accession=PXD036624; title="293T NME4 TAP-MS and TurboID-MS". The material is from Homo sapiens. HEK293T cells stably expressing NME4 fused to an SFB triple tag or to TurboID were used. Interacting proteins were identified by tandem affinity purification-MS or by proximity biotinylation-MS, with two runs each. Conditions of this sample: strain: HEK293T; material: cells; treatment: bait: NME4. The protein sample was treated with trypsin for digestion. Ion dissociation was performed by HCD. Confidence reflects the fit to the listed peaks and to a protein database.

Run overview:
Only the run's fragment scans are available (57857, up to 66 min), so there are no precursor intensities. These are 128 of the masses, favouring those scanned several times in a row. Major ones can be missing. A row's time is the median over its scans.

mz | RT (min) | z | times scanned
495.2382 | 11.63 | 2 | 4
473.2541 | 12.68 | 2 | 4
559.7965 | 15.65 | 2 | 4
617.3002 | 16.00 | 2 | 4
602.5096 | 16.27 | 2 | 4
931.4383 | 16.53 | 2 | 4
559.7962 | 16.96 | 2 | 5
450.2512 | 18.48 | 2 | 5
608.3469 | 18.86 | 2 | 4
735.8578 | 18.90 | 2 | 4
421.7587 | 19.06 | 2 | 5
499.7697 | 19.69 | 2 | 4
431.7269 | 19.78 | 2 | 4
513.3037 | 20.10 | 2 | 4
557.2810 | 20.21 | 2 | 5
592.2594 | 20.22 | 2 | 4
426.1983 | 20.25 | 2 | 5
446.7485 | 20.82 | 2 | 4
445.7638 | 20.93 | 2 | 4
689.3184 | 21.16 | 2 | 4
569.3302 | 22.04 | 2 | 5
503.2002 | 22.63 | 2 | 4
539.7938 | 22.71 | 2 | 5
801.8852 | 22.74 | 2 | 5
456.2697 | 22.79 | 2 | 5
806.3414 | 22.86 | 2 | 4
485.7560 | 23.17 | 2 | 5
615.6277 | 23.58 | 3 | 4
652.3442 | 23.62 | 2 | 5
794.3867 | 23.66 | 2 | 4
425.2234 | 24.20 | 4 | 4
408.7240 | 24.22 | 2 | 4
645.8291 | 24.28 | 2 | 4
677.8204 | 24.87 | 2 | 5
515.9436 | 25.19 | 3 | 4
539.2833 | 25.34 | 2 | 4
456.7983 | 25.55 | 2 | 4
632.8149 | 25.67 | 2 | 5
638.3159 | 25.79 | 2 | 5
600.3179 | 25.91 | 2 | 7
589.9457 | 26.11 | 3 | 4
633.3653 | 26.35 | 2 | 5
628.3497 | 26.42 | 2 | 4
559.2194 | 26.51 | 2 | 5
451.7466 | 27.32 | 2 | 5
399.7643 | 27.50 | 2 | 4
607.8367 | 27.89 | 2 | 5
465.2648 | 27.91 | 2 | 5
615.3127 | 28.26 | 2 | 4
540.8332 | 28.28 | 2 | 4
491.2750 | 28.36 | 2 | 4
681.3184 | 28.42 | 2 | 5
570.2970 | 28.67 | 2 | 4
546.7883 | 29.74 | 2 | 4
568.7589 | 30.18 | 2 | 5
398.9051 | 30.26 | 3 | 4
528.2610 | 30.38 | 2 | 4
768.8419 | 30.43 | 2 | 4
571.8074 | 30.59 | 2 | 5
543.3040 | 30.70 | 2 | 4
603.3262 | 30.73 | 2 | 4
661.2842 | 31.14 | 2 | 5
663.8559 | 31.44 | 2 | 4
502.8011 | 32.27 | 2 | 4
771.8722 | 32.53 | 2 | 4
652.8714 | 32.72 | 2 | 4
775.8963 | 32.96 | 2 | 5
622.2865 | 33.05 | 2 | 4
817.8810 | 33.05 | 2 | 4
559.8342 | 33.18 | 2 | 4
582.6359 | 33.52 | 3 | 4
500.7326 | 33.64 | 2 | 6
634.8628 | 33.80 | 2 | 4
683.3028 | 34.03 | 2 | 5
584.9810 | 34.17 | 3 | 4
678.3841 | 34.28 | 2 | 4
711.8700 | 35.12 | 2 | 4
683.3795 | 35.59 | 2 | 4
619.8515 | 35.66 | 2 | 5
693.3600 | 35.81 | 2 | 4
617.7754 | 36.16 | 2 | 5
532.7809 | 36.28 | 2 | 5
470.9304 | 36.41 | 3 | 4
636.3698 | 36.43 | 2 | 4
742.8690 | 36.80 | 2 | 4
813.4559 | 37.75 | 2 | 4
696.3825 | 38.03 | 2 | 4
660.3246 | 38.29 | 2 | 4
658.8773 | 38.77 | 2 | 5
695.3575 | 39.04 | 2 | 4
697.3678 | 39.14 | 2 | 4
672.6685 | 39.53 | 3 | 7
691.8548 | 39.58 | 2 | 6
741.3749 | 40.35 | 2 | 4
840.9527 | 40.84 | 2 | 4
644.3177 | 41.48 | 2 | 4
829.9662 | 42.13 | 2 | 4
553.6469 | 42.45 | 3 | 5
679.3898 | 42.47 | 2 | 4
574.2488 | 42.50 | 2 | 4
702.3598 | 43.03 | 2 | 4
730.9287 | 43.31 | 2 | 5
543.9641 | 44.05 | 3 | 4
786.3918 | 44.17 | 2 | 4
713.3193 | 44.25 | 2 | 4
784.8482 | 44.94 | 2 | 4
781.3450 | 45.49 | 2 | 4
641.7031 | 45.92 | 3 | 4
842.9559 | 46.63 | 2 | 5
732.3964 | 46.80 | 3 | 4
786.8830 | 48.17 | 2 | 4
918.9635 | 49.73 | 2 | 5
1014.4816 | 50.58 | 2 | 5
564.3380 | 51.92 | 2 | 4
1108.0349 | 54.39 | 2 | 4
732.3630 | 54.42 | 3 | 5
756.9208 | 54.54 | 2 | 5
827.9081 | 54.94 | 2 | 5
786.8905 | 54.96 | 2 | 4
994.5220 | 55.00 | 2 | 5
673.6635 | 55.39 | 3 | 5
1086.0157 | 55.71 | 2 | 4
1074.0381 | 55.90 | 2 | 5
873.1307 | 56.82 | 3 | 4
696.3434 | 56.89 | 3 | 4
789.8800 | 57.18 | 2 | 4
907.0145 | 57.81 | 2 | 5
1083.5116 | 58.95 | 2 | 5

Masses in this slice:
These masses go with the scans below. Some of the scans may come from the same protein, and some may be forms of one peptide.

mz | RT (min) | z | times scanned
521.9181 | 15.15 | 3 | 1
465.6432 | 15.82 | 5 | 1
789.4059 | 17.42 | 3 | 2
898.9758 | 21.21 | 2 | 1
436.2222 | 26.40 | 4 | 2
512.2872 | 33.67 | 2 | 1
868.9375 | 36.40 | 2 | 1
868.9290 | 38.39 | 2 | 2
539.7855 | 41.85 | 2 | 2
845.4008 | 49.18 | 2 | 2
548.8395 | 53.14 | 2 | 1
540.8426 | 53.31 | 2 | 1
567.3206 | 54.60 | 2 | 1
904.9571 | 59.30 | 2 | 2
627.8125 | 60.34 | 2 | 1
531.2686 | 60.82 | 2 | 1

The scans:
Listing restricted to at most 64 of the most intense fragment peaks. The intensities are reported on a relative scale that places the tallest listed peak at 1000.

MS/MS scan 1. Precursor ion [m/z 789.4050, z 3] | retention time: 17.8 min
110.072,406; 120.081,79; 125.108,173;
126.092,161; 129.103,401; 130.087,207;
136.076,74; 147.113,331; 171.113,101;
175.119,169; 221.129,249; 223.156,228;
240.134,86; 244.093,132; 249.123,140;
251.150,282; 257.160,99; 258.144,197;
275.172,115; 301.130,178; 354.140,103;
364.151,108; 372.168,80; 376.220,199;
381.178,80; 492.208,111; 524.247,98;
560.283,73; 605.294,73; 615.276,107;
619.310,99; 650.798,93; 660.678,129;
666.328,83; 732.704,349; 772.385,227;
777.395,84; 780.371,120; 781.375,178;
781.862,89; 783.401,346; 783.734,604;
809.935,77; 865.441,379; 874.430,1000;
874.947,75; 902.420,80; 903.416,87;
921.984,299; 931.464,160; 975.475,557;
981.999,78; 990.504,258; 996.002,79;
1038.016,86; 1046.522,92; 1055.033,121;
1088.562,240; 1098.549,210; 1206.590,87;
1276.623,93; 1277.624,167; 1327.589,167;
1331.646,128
Rank 1: [Acetyl]-KSEHLSVRPQTALEENETQK
How sure: likely, 80%
Runners-up: K[Acetyl]SEHLSVRPQTALEENETQK [long shot, 5%]
Source protein: Small ribosomal subunit protein mS23 (MRPS23, Q9Y3D9)
Interpreted peaks under the best match:
147.113 y1
275.172 y2
376.220 y3
619.310 y5
772.385 y13²⁺
865.441 y15²⁺
921.984 y16²⁺
990.504 y17²⁺
660.678 y17³⁺
1055.033 y18²⁺
1098.549 y19²⁺
732.704 y19³⁺
171.113 b1
258.144 b2
524.247 b4
809.935 b14²⁺
931.464 b16²⁺
996.002 b17²⁺
1046.522 b18²⁺
129.103 y1-H2O
130.087 y1-NH3
257.160 y2-H2O
981.999 y17-NH3²⁺
240.134 b2-H2O
1038.016 b18-NH3²⁺
783.401 prec-H2O³⁺
783.734 prec-NH3³⁺
223.156 internal-HL-CO
244.093 internal-EN
251.150 internal-HL
354.140 internal-SEH
110.072 imm(H)

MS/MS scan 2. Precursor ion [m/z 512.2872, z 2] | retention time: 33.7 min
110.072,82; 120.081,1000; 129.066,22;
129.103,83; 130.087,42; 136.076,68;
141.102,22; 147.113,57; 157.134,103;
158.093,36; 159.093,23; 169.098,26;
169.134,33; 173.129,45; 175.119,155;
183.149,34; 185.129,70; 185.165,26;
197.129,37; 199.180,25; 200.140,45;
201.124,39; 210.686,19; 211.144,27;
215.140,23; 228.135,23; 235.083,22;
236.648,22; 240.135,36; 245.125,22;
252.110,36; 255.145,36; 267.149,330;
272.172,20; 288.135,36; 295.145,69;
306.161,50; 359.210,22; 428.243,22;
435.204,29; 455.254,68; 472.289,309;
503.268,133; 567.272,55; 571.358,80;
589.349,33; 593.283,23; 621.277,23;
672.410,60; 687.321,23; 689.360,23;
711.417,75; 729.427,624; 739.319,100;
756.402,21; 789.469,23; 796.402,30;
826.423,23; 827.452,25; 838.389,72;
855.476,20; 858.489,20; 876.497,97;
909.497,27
Rank 1: FFGTVPISR
How sure: near certain, 99%
Runners-up: none found
Source protein: 3-oxoacyl-[acyl-carrier-protein] synthase, mitochondrial (OXSM, Q9NWU1)
Interpreted peaks:
175.119 y1
472.289 y4
236.648 y4²⁺
571.358 y5
672.410 y6
729.427 y7
876.497 y8
295.145 b2
158.093 y1-NH3
245.125 y2-NH3
228.135 y4-NH3²⁺
711.417 y7-H2O
858.489 y8-H2O
435.204 b4-H2O
267.149 a2
169.134 internal-VP-CO
173.129 internal-TV-CO
183.149 internal-PI-CO
197.129 internal-VP
201.124 internal-TV
211.144 internal-PI
120.081 imm(F)

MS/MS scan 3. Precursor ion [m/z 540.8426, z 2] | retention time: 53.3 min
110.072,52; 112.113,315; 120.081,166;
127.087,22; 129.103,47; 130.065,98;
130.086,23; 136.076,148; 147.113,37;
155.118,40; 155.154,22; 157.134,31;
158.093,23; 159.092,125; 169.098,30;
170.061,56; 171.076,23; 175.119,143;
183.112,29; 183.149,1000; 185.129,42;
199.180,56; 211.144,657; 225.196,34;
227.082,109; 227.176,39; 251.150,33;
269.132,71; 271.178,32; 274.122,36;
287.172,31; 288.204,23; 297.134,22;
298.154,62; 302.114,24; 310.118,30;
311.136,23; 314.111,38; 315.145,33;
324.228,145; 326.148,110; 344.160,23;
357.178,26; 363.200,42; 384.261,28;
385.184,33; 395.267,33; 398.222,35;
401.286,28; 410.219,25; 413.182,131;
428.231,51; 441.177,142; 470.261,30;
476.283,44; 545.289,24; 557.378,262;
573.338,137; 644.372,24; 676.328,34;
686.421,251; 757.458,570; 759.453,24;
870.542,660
Rank 1: [Delta:H(2)C(2)]-ALLAEGVILR
How sure: very likely, 85%
Runners-up: none of these [long shot, 15%]
Source protein: Small ribosomal subunit protein mS23 (MRPS23, Q9Y3D9)
Interpreted peaks:
175.119 y1
288.204 y2
401.286 y3
557.378 y5
686.421 y6
757.458 y7
870.542 y8
211.144 b2
324.228 b3
395.267 b4
158.093 y1-NH3
271.178 y2-NH3
384.261 y3-NH3
183.149 a2
157.134 internal-LA-CO
185.129 internal-LA
199.180 internal-LL-CO
227.176 internal-LL
357.178 internal-AEGV

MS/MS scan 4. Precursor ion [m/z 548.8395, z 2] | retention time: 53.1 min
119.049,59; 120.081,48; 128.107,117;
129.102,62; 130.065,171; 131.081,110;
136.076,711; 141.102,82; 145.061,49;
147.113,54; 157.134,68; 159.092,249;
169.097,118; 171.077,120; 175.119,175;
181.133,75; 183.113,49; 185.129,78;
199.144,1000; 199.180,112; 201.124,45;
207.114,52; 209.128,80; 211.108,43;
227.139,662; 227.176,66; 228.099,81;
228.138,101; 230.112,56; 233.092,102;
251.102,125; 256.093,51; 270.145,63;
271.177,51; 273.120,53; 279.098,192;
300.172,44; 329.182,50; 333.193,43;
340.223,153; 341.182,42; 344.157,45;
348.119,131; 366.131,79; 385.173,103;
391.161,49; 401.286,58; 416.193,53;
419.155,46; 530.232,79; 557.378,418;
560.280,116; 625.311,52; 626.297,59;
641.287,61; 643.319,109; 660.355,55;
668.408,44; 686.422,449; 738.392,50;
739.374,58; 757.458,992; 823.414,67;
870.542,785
Against scan 3, this peptide measures about 15.99 Da heavier. The peaks in common include that scan's y1, y3, y5, y6, y7 and y8. Moved by the same mass: that scan's b2 to 227.139, b3 to 340.223.
Rank 1: [Acetyl]-ALLAEGVILR
How sure: very likely, 85%
Runners-up: none of these [long shot, 15%]
Source protein: Small ribosomal subunit protein mS23 (MRPS23, Q9Y3D9)
Interpreted peaks:
175.119 y1
401.286 y3
557.378 y5
686.422 y6
757.458 y7
870.542 y8
227.139 b2
340.223 b3
271.177 y2-NH3
668.408 y6-H2O
209.128 b2-H2O
199.144 a2
157.134 internal-LA-CO
185.129 internal-LA
199.180 internal-LL-CO
227.176 internal-LL

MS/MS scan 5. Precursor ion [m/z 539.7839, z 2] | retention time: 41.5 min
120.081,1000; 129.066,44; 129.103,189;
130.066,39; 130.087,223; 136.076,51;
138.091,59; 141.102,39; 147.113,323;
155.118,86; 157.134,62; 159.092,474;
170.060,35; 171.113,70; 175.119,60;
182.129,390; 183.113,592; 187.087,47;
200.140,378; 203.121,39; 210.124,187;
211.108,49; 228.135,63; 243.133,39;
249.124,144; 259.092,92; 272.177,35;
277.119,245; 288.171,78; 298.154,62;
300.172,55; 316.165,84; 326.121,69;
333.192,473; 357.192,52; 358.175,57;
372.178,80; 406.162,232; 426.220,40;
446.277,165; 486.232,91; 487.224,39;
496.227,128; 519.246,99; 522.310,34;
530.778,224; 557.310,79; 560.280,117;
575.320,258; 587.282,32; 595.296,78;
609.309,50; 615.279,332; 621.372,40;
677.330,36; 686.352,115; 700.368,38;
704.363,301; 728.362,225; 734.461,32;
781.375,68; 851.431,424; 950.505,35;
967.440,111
Rank 1: QVFEELWK
How sure: near certain, 99%
Runners-up: none found
Source protein: Glutamyl-tRNA(Gln) amidotransferase subunit B, mitochondrial (GATB, O75879)
Interpreted peaks:
147.113 y1
333.192 y2
446.277 y3
575.320 y4
704.363 y5
851.431 y6
426.220 y6²⁺
950.505 y7
228.135 b2
129.103 y1-H2O
130.087 y1-NH3
316.165 y2-NH3
557.310 y4-H2O
686.352 y5-H2O
210.124 b2-H2O
211.108 b2-NH3
357.192 b3-H2O
358.175 b3-NH3
486.232 b4-H2O
487.224 b4-NH3
615.279 b5-H2O
728.362 b6-H2O
200.140 a2
530.778 prec-H2O²⁺
243.133 internal-EL
249.124 internal-FE-CO
259.092 internal-EE
272.177 internal-LW-CO
277.119 internal-FE
300.172 internal-LW
372.178 internal-EEL
406.162 internal-FEE
519.246 internal-FEEL
120.081 imm(F)
159.092 imm(W)

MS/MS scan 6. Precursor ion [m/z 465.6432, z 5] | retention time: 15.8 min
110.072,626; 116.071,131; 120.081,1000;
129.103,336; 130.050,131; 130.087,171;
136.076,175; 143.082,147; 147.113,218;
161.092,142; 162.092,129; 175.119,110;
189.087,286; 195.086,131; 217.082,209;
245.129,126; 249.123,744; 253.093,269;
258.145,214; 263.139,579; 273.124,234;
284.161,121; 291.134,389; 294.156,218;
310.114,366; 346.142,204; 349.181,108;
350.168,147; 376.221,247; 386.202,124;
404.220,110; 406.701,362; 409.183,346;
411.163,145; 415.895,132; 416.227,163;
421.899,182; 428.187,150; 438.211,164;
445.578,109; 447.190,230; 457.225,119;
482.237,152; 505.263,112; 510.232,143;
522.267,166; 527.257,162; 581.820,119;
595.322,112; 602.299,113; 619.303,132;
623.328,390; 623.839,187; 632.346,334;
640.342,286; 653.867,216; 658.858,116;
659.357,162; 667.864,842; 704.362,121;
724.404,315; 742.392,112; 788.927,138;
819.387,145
Rank 1: KSEHLSVRPQTALEENETQK
How sure: near certain, 99%
Runners-up: none found
Source protein: Small ribosomal subunit protein mS23 (MRPS23, Q9Y3D9)
Interpreted peaks:
147.113 y1
376.221 y3
505.263 y4
619.303 y5
482.237 b4
595.322 b5
581.820 b10²⁺
632.346 b11²⁺
421.899 b11³⁺
667.864 b12²⁺
445.578 b12³⁺
724.404 b13²⁺
788.927 b14²⁺
129.103 y1-H2O
130.087 y1-NH3
258.145 y2-NH3
658.858 b12-H2O²⁺
110.072 imm(H)
659.357 b12-H2O²⁺ 13C

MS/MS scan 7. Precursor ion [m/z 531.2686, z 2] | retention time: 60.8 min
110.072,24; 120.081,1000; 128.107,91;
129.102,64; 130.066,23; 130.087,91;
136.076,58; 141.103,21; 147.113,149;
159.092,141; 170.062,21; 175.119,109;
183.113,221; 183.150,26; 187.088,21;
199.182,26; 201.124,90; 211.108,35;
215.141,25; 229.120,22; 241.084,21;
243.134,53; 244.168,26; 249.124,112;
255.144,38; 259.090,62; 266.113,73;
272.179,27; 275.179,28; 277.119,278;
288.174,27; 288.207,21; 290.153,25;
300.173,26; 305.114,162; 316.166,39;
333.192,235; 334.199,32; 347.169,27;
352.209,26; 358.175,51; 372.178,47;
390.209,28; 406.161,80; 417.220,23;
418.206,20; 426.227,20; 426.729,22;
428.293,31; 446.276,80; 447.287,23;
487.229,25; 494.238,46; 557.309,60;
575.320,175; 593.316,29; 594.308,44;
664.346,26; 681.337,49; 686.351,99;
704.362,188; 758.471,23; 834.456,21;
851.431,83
Compared with scan 5, the neutral mass is about 17.03 Da lighter. Shared peaks include that scan's y1, y2, y3, y4, y5 and y6. Moved by the same mass: scan 5's b2 to 211.108.
Rank 1: [Gln->pyro-Glu]-QVFEELWK
How sure: near certain, 99%
Runners-up: none found
Source protein: Glutamyl-tRNA(Gln) amidotransferase subunit B, mitochondrial (GATB, O75879)
Interpreted peaks:
147.113 y1
333.192 y2
446.276 y3
575.320 y4
704.362 y5
851.431 y6
211.108 b2
358.175 b3
129.102 y1-H2O
130.087 y1-NH3
316.166 y2-NH3
557.309 y4-H2O
686.351 y5-H2O
183.113 a2
215.141 internal-EL-CO
243.134 internal-EL
249.124 internal-FE-CO
277.119 internal-FE
300.173 internal-LW
372.178 internal-EEL
406.161 internal-FEE
120.081 imm(F)
159.092 imm(W)

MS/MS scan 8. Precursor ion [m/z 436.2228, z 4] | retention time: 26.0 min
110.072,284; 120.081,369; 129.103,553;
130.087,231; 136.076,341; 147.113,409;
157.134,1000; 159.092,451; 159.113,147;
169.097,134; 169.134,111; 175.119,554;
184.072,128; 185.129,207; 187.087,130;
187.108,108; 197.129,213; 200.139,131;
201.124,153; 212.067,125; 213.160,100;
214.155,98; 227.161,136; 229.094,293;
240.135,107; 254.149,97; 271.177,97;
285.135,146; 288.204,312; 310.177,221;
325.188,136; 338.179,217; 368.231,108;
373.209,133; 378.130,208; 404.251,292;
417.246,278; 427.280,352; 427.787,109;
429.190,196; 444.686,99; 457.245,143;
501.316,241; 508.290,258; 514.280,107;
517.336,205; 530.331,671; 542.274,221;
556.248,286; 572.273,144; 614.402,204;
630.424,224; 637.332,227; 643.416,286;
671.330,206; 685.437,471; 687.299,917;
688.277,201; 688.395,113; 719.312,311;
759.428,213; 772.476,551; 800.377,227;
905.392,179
Rank 1: AKAPIQDIWYHEDR
How sure: near certain, 99%
Runners-up: none found
Source protein: Small ribosomal subunit protein mS23 (MRPS23, Q9Y3D9)
Interpreted peaks:
175.119 y1
556.248 y4
719.312 y5
905.392 y6
200.139 b2
271.177 b3
368.231 b4
444.686 y6-NH3²⁺
254.149 b3-NH3
110.072 imm(H)
136.076 imm(Y)
159.092 imm(W)

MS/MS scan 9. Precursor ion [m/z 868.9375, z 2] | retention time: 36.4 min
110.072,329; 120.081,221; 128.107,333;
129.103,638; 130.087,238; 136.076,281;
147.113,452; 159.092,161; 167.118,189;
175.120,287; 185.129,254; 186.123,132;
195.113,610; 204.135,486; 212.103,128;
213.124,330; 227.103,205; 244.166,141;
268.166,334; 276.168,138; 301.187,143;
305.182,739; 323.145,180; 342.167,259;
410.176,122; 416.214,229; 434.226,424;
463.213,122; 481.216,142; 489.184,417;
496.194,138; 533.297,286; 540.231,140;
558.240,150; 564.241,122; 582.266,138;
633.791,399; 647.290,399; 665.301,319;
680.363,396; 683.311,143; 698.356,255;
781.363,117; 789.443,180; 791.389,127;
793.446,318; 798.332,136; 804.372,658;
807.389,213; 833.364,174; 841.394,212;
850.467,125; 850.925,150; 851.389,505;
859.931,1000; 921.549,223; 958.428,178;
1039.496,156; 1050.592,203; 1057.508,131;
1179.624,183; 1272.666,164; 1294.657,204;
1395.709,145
Rank 1: [Acetyl]-LGETDEEKLFVETGK
How sure: very likely, 85%
Runners-up: none of these [long shot, 15%]
Source protein: Small ribosomal subunit protein mS23 (MRPS23, Q9Y3D9)
Interpreted peaks:
147.113 y1
204.135 y2
305.182 y3
434.226 y4
533.297 y5
680.363 y6
793.446 y7
921.549 y8
1050.592 y9
1179.624 y10
1294.657 y11
1395.709 y12
698.356 y12²⁺
791.389 y14²⁺
213.124 b2
342.167 b3
558.240 b5
1057.508 b9
129.103 y1-H2O
130.087 y1-NH3
186.123 y2-H2O
416.214 y4-H2O
195.113 b2-H2O
540.231 b5-H2O
1039.496 b9-H2O
128.107 a1
185.129 a2
859.931 prec-H2O²⁺
120.081 imm(F)

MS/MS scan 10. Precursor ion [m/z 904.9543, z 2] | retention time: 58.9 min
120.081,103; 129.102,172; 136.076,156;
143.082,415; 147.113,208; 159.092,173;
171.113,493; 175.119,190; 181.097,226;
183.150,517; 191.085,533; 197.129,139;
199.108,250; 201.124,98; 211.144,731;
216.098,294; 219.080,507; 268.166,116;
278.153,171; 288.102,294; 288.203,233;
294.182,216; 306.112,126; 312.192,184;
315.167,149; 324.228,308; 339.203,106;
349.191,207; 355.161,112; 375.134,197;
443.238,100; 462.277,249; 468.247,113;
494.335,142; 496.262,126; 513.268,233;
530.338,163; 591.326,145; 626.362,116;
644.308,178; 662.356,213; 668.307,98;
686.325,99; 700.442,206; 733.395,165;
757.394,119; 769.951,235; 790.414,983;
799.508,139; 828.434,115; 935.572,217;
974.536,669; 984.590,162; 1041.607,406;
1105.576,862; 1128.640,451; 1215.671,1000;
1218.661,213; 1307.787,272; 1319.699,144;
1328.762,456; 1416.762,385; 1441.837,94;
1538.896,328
Rank 1: SMSSPTIMAIGAAELAMK
How sure: near certain, 99%
Runners-up: none found
Source protein: 3-oxoacyl-[acyl-carrier-protein] synthase, mitochondrial (OXSM, Q9NWU1)
Interpreted peaks:
147.113 y1
278.153 y2
349.191 y3
462.277 y4
662.356 y6
733.395 y7
790.414 y8
974.536 y10
1105.576 y11
1218.661 y12
1319.699 y13
1416.762 y14
219.080 b2
306.112 b3
129.102 y1-H2O
288.102 b3-H2O
375.134 b4-H2O
686.325 b7-H2O
191.085 a2
294.182 internal-PTI-H2O
312.192 internal-PTI
Looks chimeric with: VAVPLLSSGGQVAVLELR (2+), giving b2 171.113, y1 175.119, y2 288.203, y7 799.508, y9 984.590, y10 1041.607, y11 1128.640, y12 1215.671, y13 1328.762, y14 1441.837, y15 1538.896

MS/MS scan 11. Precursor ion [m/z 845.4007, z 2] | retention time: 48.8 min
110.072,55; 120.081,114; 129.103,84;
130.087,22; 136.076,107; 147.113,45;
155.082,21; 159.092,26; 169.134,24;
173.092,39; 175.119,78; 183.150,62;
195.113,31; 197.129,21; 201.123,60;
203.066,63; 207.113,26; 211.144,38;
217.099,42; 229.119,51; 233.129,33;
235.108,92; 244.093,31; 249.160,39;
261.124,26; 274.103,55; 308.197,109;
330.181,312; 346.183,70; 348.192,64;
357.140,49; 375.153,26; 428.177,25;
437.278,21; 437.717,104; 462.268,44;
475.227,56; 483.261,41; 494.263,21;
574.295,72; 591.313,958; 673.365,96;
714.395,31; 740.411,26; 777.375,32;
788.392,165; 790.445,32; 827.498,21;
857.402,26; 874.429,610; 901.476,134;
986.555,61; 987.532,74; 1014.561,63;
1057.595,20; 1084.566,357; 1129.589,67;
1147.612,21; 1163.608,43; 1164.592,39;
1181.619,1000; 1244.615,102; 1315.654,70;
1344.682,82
Rank 1: SDATADDLIDVVEGNR
How sure: near certain, 99%
Runners-up: none found
Source protein: Developmentally-regulated GTP-binding protein 1 (DRG1, Q9Y295)
Interpreted peaks:
175.119 y1
346.183 y3
475.227 y4
574.295 y5
673.365 y6
788.392 y7
901.476 y8
1014.561 y9
1129.589 y10
1244.615 y11
1315.654 y12
203.066 b2
274.103 b3
375.153 b4
357.140 b4-H2O
428.177 b5-H2O

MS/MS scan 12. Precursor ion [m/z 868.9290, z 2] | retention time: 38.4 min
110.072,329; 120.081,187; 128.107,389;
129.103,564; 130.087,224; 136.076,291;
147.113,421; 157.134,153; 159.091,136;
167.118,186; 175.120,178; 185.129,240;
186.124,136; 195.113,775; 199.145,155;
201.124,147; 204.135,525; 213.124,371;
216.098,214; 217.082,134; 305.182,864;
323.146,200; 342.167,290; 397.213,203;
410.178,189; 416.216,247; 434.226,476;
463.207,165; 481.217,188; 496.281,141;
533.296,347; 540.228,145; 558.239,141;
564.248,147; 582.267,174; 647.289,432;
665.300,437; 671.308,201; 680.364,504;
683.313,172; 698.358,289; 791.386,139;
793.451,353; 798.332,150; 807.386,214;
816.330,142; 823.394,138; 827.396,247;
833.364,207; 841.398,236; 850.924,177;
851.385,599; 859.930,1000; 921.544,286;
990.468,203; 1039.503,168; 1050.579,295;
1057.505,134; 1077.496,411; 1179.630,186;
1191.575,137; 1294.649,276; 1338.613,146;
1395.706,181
Same precursor as scan 9, but 2 min later. Recurring here: that scan's y7, y8, y9, y10, y11, y12, y12²⁺ and y14²⁺.
Rank 1: [Acetyl]-LGETDEEKLFVETGK
How sure: very likely, 85%
Runners-up: none of these [long shot, 15%]
Source protein: Small ribosomal subunit protein mS23 (MRPS23, Q9Y3D9)
Interpreted peaks:
147.113 y1
204.135 y2
305.182 y3
434.226 y4
533.296 y5
680.364 y6
793.451 y7
921.544 y8
1050.579 y9
1179.630 y10
1294.649 y11
1395.706 y12
698.358 y12²⁺
791.386 y14²⁺
213.124 b2
342.167 b3
558.239 b5
816.330 b7
1057.505 b9
129.103 y1-H2O
130.087 y1-NH3
186.124 y2-H2O
416.216 y4-H2O
195.113 b2-H2O
540.228 b5-H2O
1039.503 b9-H2O
128.107 a1
185.129 a2
859.930 prec-H2O²⁺
217.082 internal-TD
120.081 imm(F)

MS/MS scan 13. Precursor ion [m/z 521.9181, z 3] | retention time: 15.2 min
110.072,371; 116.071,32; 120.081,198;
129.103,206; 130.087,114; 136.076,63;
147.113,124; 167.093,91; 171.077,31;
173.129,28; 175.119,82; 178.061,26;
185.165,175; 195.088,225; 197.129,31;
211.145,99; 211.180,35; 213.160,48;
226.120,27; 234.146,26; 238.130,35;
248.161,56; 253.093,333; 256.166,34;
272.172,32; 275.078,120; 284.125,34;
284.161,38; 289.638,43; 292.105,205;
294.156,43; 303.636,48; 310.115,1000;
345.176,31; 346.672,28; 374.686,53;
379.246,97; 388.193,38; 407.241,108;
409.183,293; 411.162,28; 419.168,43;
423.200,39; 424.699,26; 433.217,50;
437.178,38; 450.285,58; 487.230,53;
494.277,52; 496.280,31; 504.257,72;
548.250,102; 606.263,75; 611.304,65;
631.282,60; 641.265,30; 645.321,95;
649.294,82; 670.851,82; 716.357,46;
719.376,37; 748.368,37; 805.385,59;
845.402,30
Rank 1: PQDQHLEAPADQSK
How sure: very likely, 90%
Runners-up: none found
Source protein: Small ribosomal subunit protein mS23 (MRPS23, Q9Y3D9)
Interpreted peaks:
147.113 y1
234.146 y2
645.321 y6
716.357 y7
845.402 y8
423.200 y8²⁺
226.120 b2
606.263 b5
303.636 b5²⁺
424.699 b7²⁺
129.103 y1-H2O
130.087 y1-NH3
345.176 y3-NH3
110.072 imm(H)

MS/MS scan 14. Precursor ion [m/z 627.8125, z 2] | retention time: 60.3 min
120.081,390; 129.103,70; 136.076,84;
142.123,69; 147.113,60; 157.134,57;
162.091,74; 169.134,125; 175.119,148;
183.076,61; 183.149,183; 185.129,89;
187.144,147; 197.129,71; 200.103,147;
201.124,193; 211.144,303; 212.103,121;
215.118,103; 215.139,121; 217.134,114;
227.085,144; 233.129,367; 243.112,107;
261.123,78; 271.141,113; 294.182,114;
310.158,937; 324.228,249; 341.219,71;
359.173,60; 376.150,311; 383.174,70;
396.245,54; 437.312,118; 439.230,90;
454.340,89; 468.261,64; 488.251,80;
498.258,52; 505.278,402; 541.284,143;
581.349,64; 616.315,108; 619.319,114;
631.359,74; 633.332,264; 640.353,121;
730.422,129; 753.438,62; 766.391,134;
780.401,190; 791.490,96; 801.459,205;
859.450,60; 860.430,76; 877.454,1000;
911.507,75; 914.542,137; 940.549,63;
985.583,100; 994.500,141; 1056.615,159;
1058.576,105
Rank 1: [Acetyl]-AFDLFNPNFK
How sure: likely, 80%
Runners-up: none of these [long shot, 20%]
Source protein: Small ribosomal subunit protein mS23 (MRPS23, Q9Y3D9), if the peptide is right
Interpreted peaks:
147.113 y1
294.182 y2
505.278 y4
619.319 y5
766.391 y6
994.500 y8
261.123 b2
376.150 b3
129.103 y1-H2O
488.251 y4-NH3
243.112 b2-H2O
233.129 a2
359.173 internal-FNP
120.081 imm(F)

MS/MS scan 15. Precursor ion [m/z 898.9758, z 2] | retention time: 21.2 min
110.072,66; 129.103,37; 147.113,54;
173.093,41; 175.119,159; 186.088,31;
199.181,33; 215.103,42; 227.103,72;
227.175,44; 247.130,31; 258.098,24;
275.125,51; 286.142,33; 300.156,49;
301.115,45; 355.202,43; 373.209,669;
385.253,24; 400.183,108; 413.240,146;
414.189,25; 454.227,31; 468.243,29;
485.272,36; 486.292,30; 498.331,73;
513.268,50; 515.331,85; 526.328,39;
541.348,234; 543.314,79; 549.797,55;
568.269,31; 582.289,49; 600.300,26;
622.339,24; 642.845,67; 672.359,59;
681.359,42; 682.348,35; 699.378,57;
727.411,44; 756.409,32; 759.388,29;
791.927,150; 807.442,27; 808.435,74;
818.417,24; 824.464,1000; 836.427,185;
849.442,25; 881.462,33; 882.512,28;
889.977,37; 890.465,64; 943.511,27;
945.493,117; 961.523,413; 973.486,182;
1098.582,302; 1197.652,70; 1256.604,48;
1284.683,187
Rank 1: VDANISVHHPGEPLGVR
How sure: near certain, 99%
Runners-up: none found
Source protein: Glutamyl-tRNA(Gln) amidotransferase subunit B, mitochondrial (GATB, O75879)
Interpreted peaks:
175.119 y1
541.348 y5
727.411 y7
824.464 y8
961.523 y9
1098.582 y10
549.797 y10²⁺
1197.652 y11
1284.683 y12
642.845 y12²⁺
756.409 y14²⁺
791.927 y15²⁺
849.442 y16²⁺
215.103 b2
286.142 b3
400.183 b4
513.268 b5
600.300 b6
836.427 b8
973.486 b9
1256.604 b12
807.442 y8-NH3
943.511 y9-H2O
582.289 b6-H2O
681.359 b7-H2O
682.348 b7-NH3
818.417 b8-H2O
485.272 a5
808.435 a8
945.493 a9
889.977 prec-H2O²⁺
890.465 prec-NH3²⁺
186.088 internal-AN
227.103 internal-EP
247.130 internal-HH-CO
275.125 internal-HH
301.115 internal-DAN
110.072 imm(H)

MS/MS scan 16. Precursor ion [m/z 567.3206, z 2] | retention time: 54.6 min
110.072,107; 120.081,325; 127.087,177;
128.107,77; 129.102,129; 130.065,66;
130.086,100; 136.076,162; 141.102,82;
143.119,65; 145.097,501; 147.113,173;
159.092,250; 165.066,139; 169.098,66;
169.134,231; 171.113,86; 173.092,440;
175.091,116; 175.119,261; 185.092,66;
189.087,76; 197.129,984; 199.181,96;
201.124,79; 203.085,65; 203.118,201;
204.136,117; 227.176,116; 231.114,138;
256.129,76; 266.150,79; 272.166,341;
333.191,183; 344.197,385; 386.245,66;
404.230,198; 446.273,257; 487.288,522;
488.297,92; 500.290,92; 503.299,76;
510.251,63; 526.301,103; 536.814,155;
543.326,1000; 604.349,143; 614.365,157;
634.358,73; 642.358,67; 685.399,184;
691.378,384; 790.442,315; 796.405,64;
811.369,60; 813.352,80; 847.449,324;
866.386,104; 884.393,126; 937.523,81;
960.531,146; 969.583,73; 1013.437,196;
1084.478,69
Rank 1: [Delta:H(2)C(2)]-IGFVGFPSVGK
How sure: very likely, 90%
Runners-up: none found
Source protein: Developmentally-regulated GTP-binding protein 1 (DRG1, Q9Y295)
Interpreted peaks:
147.113 y1
204.136 y2
487.288 y5
634.358 y6
691.378 y7
790.442 y8
937.523 y9
197.129 b2
344.197 b3
500.290 b5
129.102 y1-H2O
130.086 y1-NH3
169.134 a2
120.081 imm(F)

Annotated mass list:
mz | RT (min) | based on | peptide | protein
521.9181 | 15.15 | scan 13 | PQDQHLEAPADQSK | MRPS23
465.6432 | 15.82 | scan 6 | KSEHLSVRPQTALEENETQK | MRPS23
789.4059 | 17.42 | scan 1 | [Acetyl]-KSEHLSVRPQTALEENETQK (site uncertain) | MRPS23
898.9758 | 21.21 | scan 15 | VDANISVHHPGEPLGVR | GATB
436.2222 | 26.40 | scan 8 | AKAPIQDIWYHEDR | MRPS23
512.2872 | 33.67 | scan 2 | FFGTVPISR | OXSM
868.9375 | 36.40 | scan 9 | [Acetyl]-LGETDEEKLFVETGK | MRPS23
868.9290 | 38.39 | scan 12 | [Acetyl]-LGETDEEKLFVETGK | MRPS23
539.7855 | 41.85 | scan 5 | QVFEELWK | GATB
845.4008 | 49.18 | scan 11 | SDATADDLIDVVEGNR | DRG1
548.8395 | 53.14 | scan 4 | [Acetyl]-ALLAEGVILR | MRPS23
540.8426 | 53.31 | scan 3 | [Delta:H(2)C(2)]-ALLAEGVILR | MRPS23
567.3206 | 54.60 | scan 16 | [Delta:H(2)C(2)]-IGFVGFPSVGK | DRG1
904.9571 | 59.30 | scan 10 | SMSSPTIMAIGAAELAMK | OXSM
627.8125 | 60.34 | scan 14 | [Acetyl]-AFDLFNPNFK (uncertain) | MRPS23, if the peptide is right
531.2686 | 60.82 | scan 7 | [Gln->pyro-Glu]-QVFEELWK | GATB

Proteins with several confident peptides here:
- Scans 1, 3, 4, 6, 8, 9, 12 and 13: 5 peptides of Small ribosomal subunit protein mS23 (MRPS23, Q9Y3D9). These scans cover residues 56-69, 109-133, 150-169 and 172-185 of its 190 residues. Scan 14 may belong here too.
- Scans 2 and 10: 2 peptides of 3-oxoacyl-[acyl-carrier-protein] synthase, mitochondrial (OXSM, Q9NWU1). These scans cover residues 31-39 and 114-131 of its 459 residues.
- Scans 5, 7 and 15: 2 peptides of Glutamyl-tRNA(Gln) amidotransferase subunit B, mitochondrial (GATB, O75879). These scans cover residues 260-276 and 470-477 of its 557 residues.
- Scans 11 and 16: 2 peptides of Developmentally-regulated GTP-binding protein 1 (DRG1, Q9Y295). These scans cover residues 67-77 and 223-238 of its 367 residues.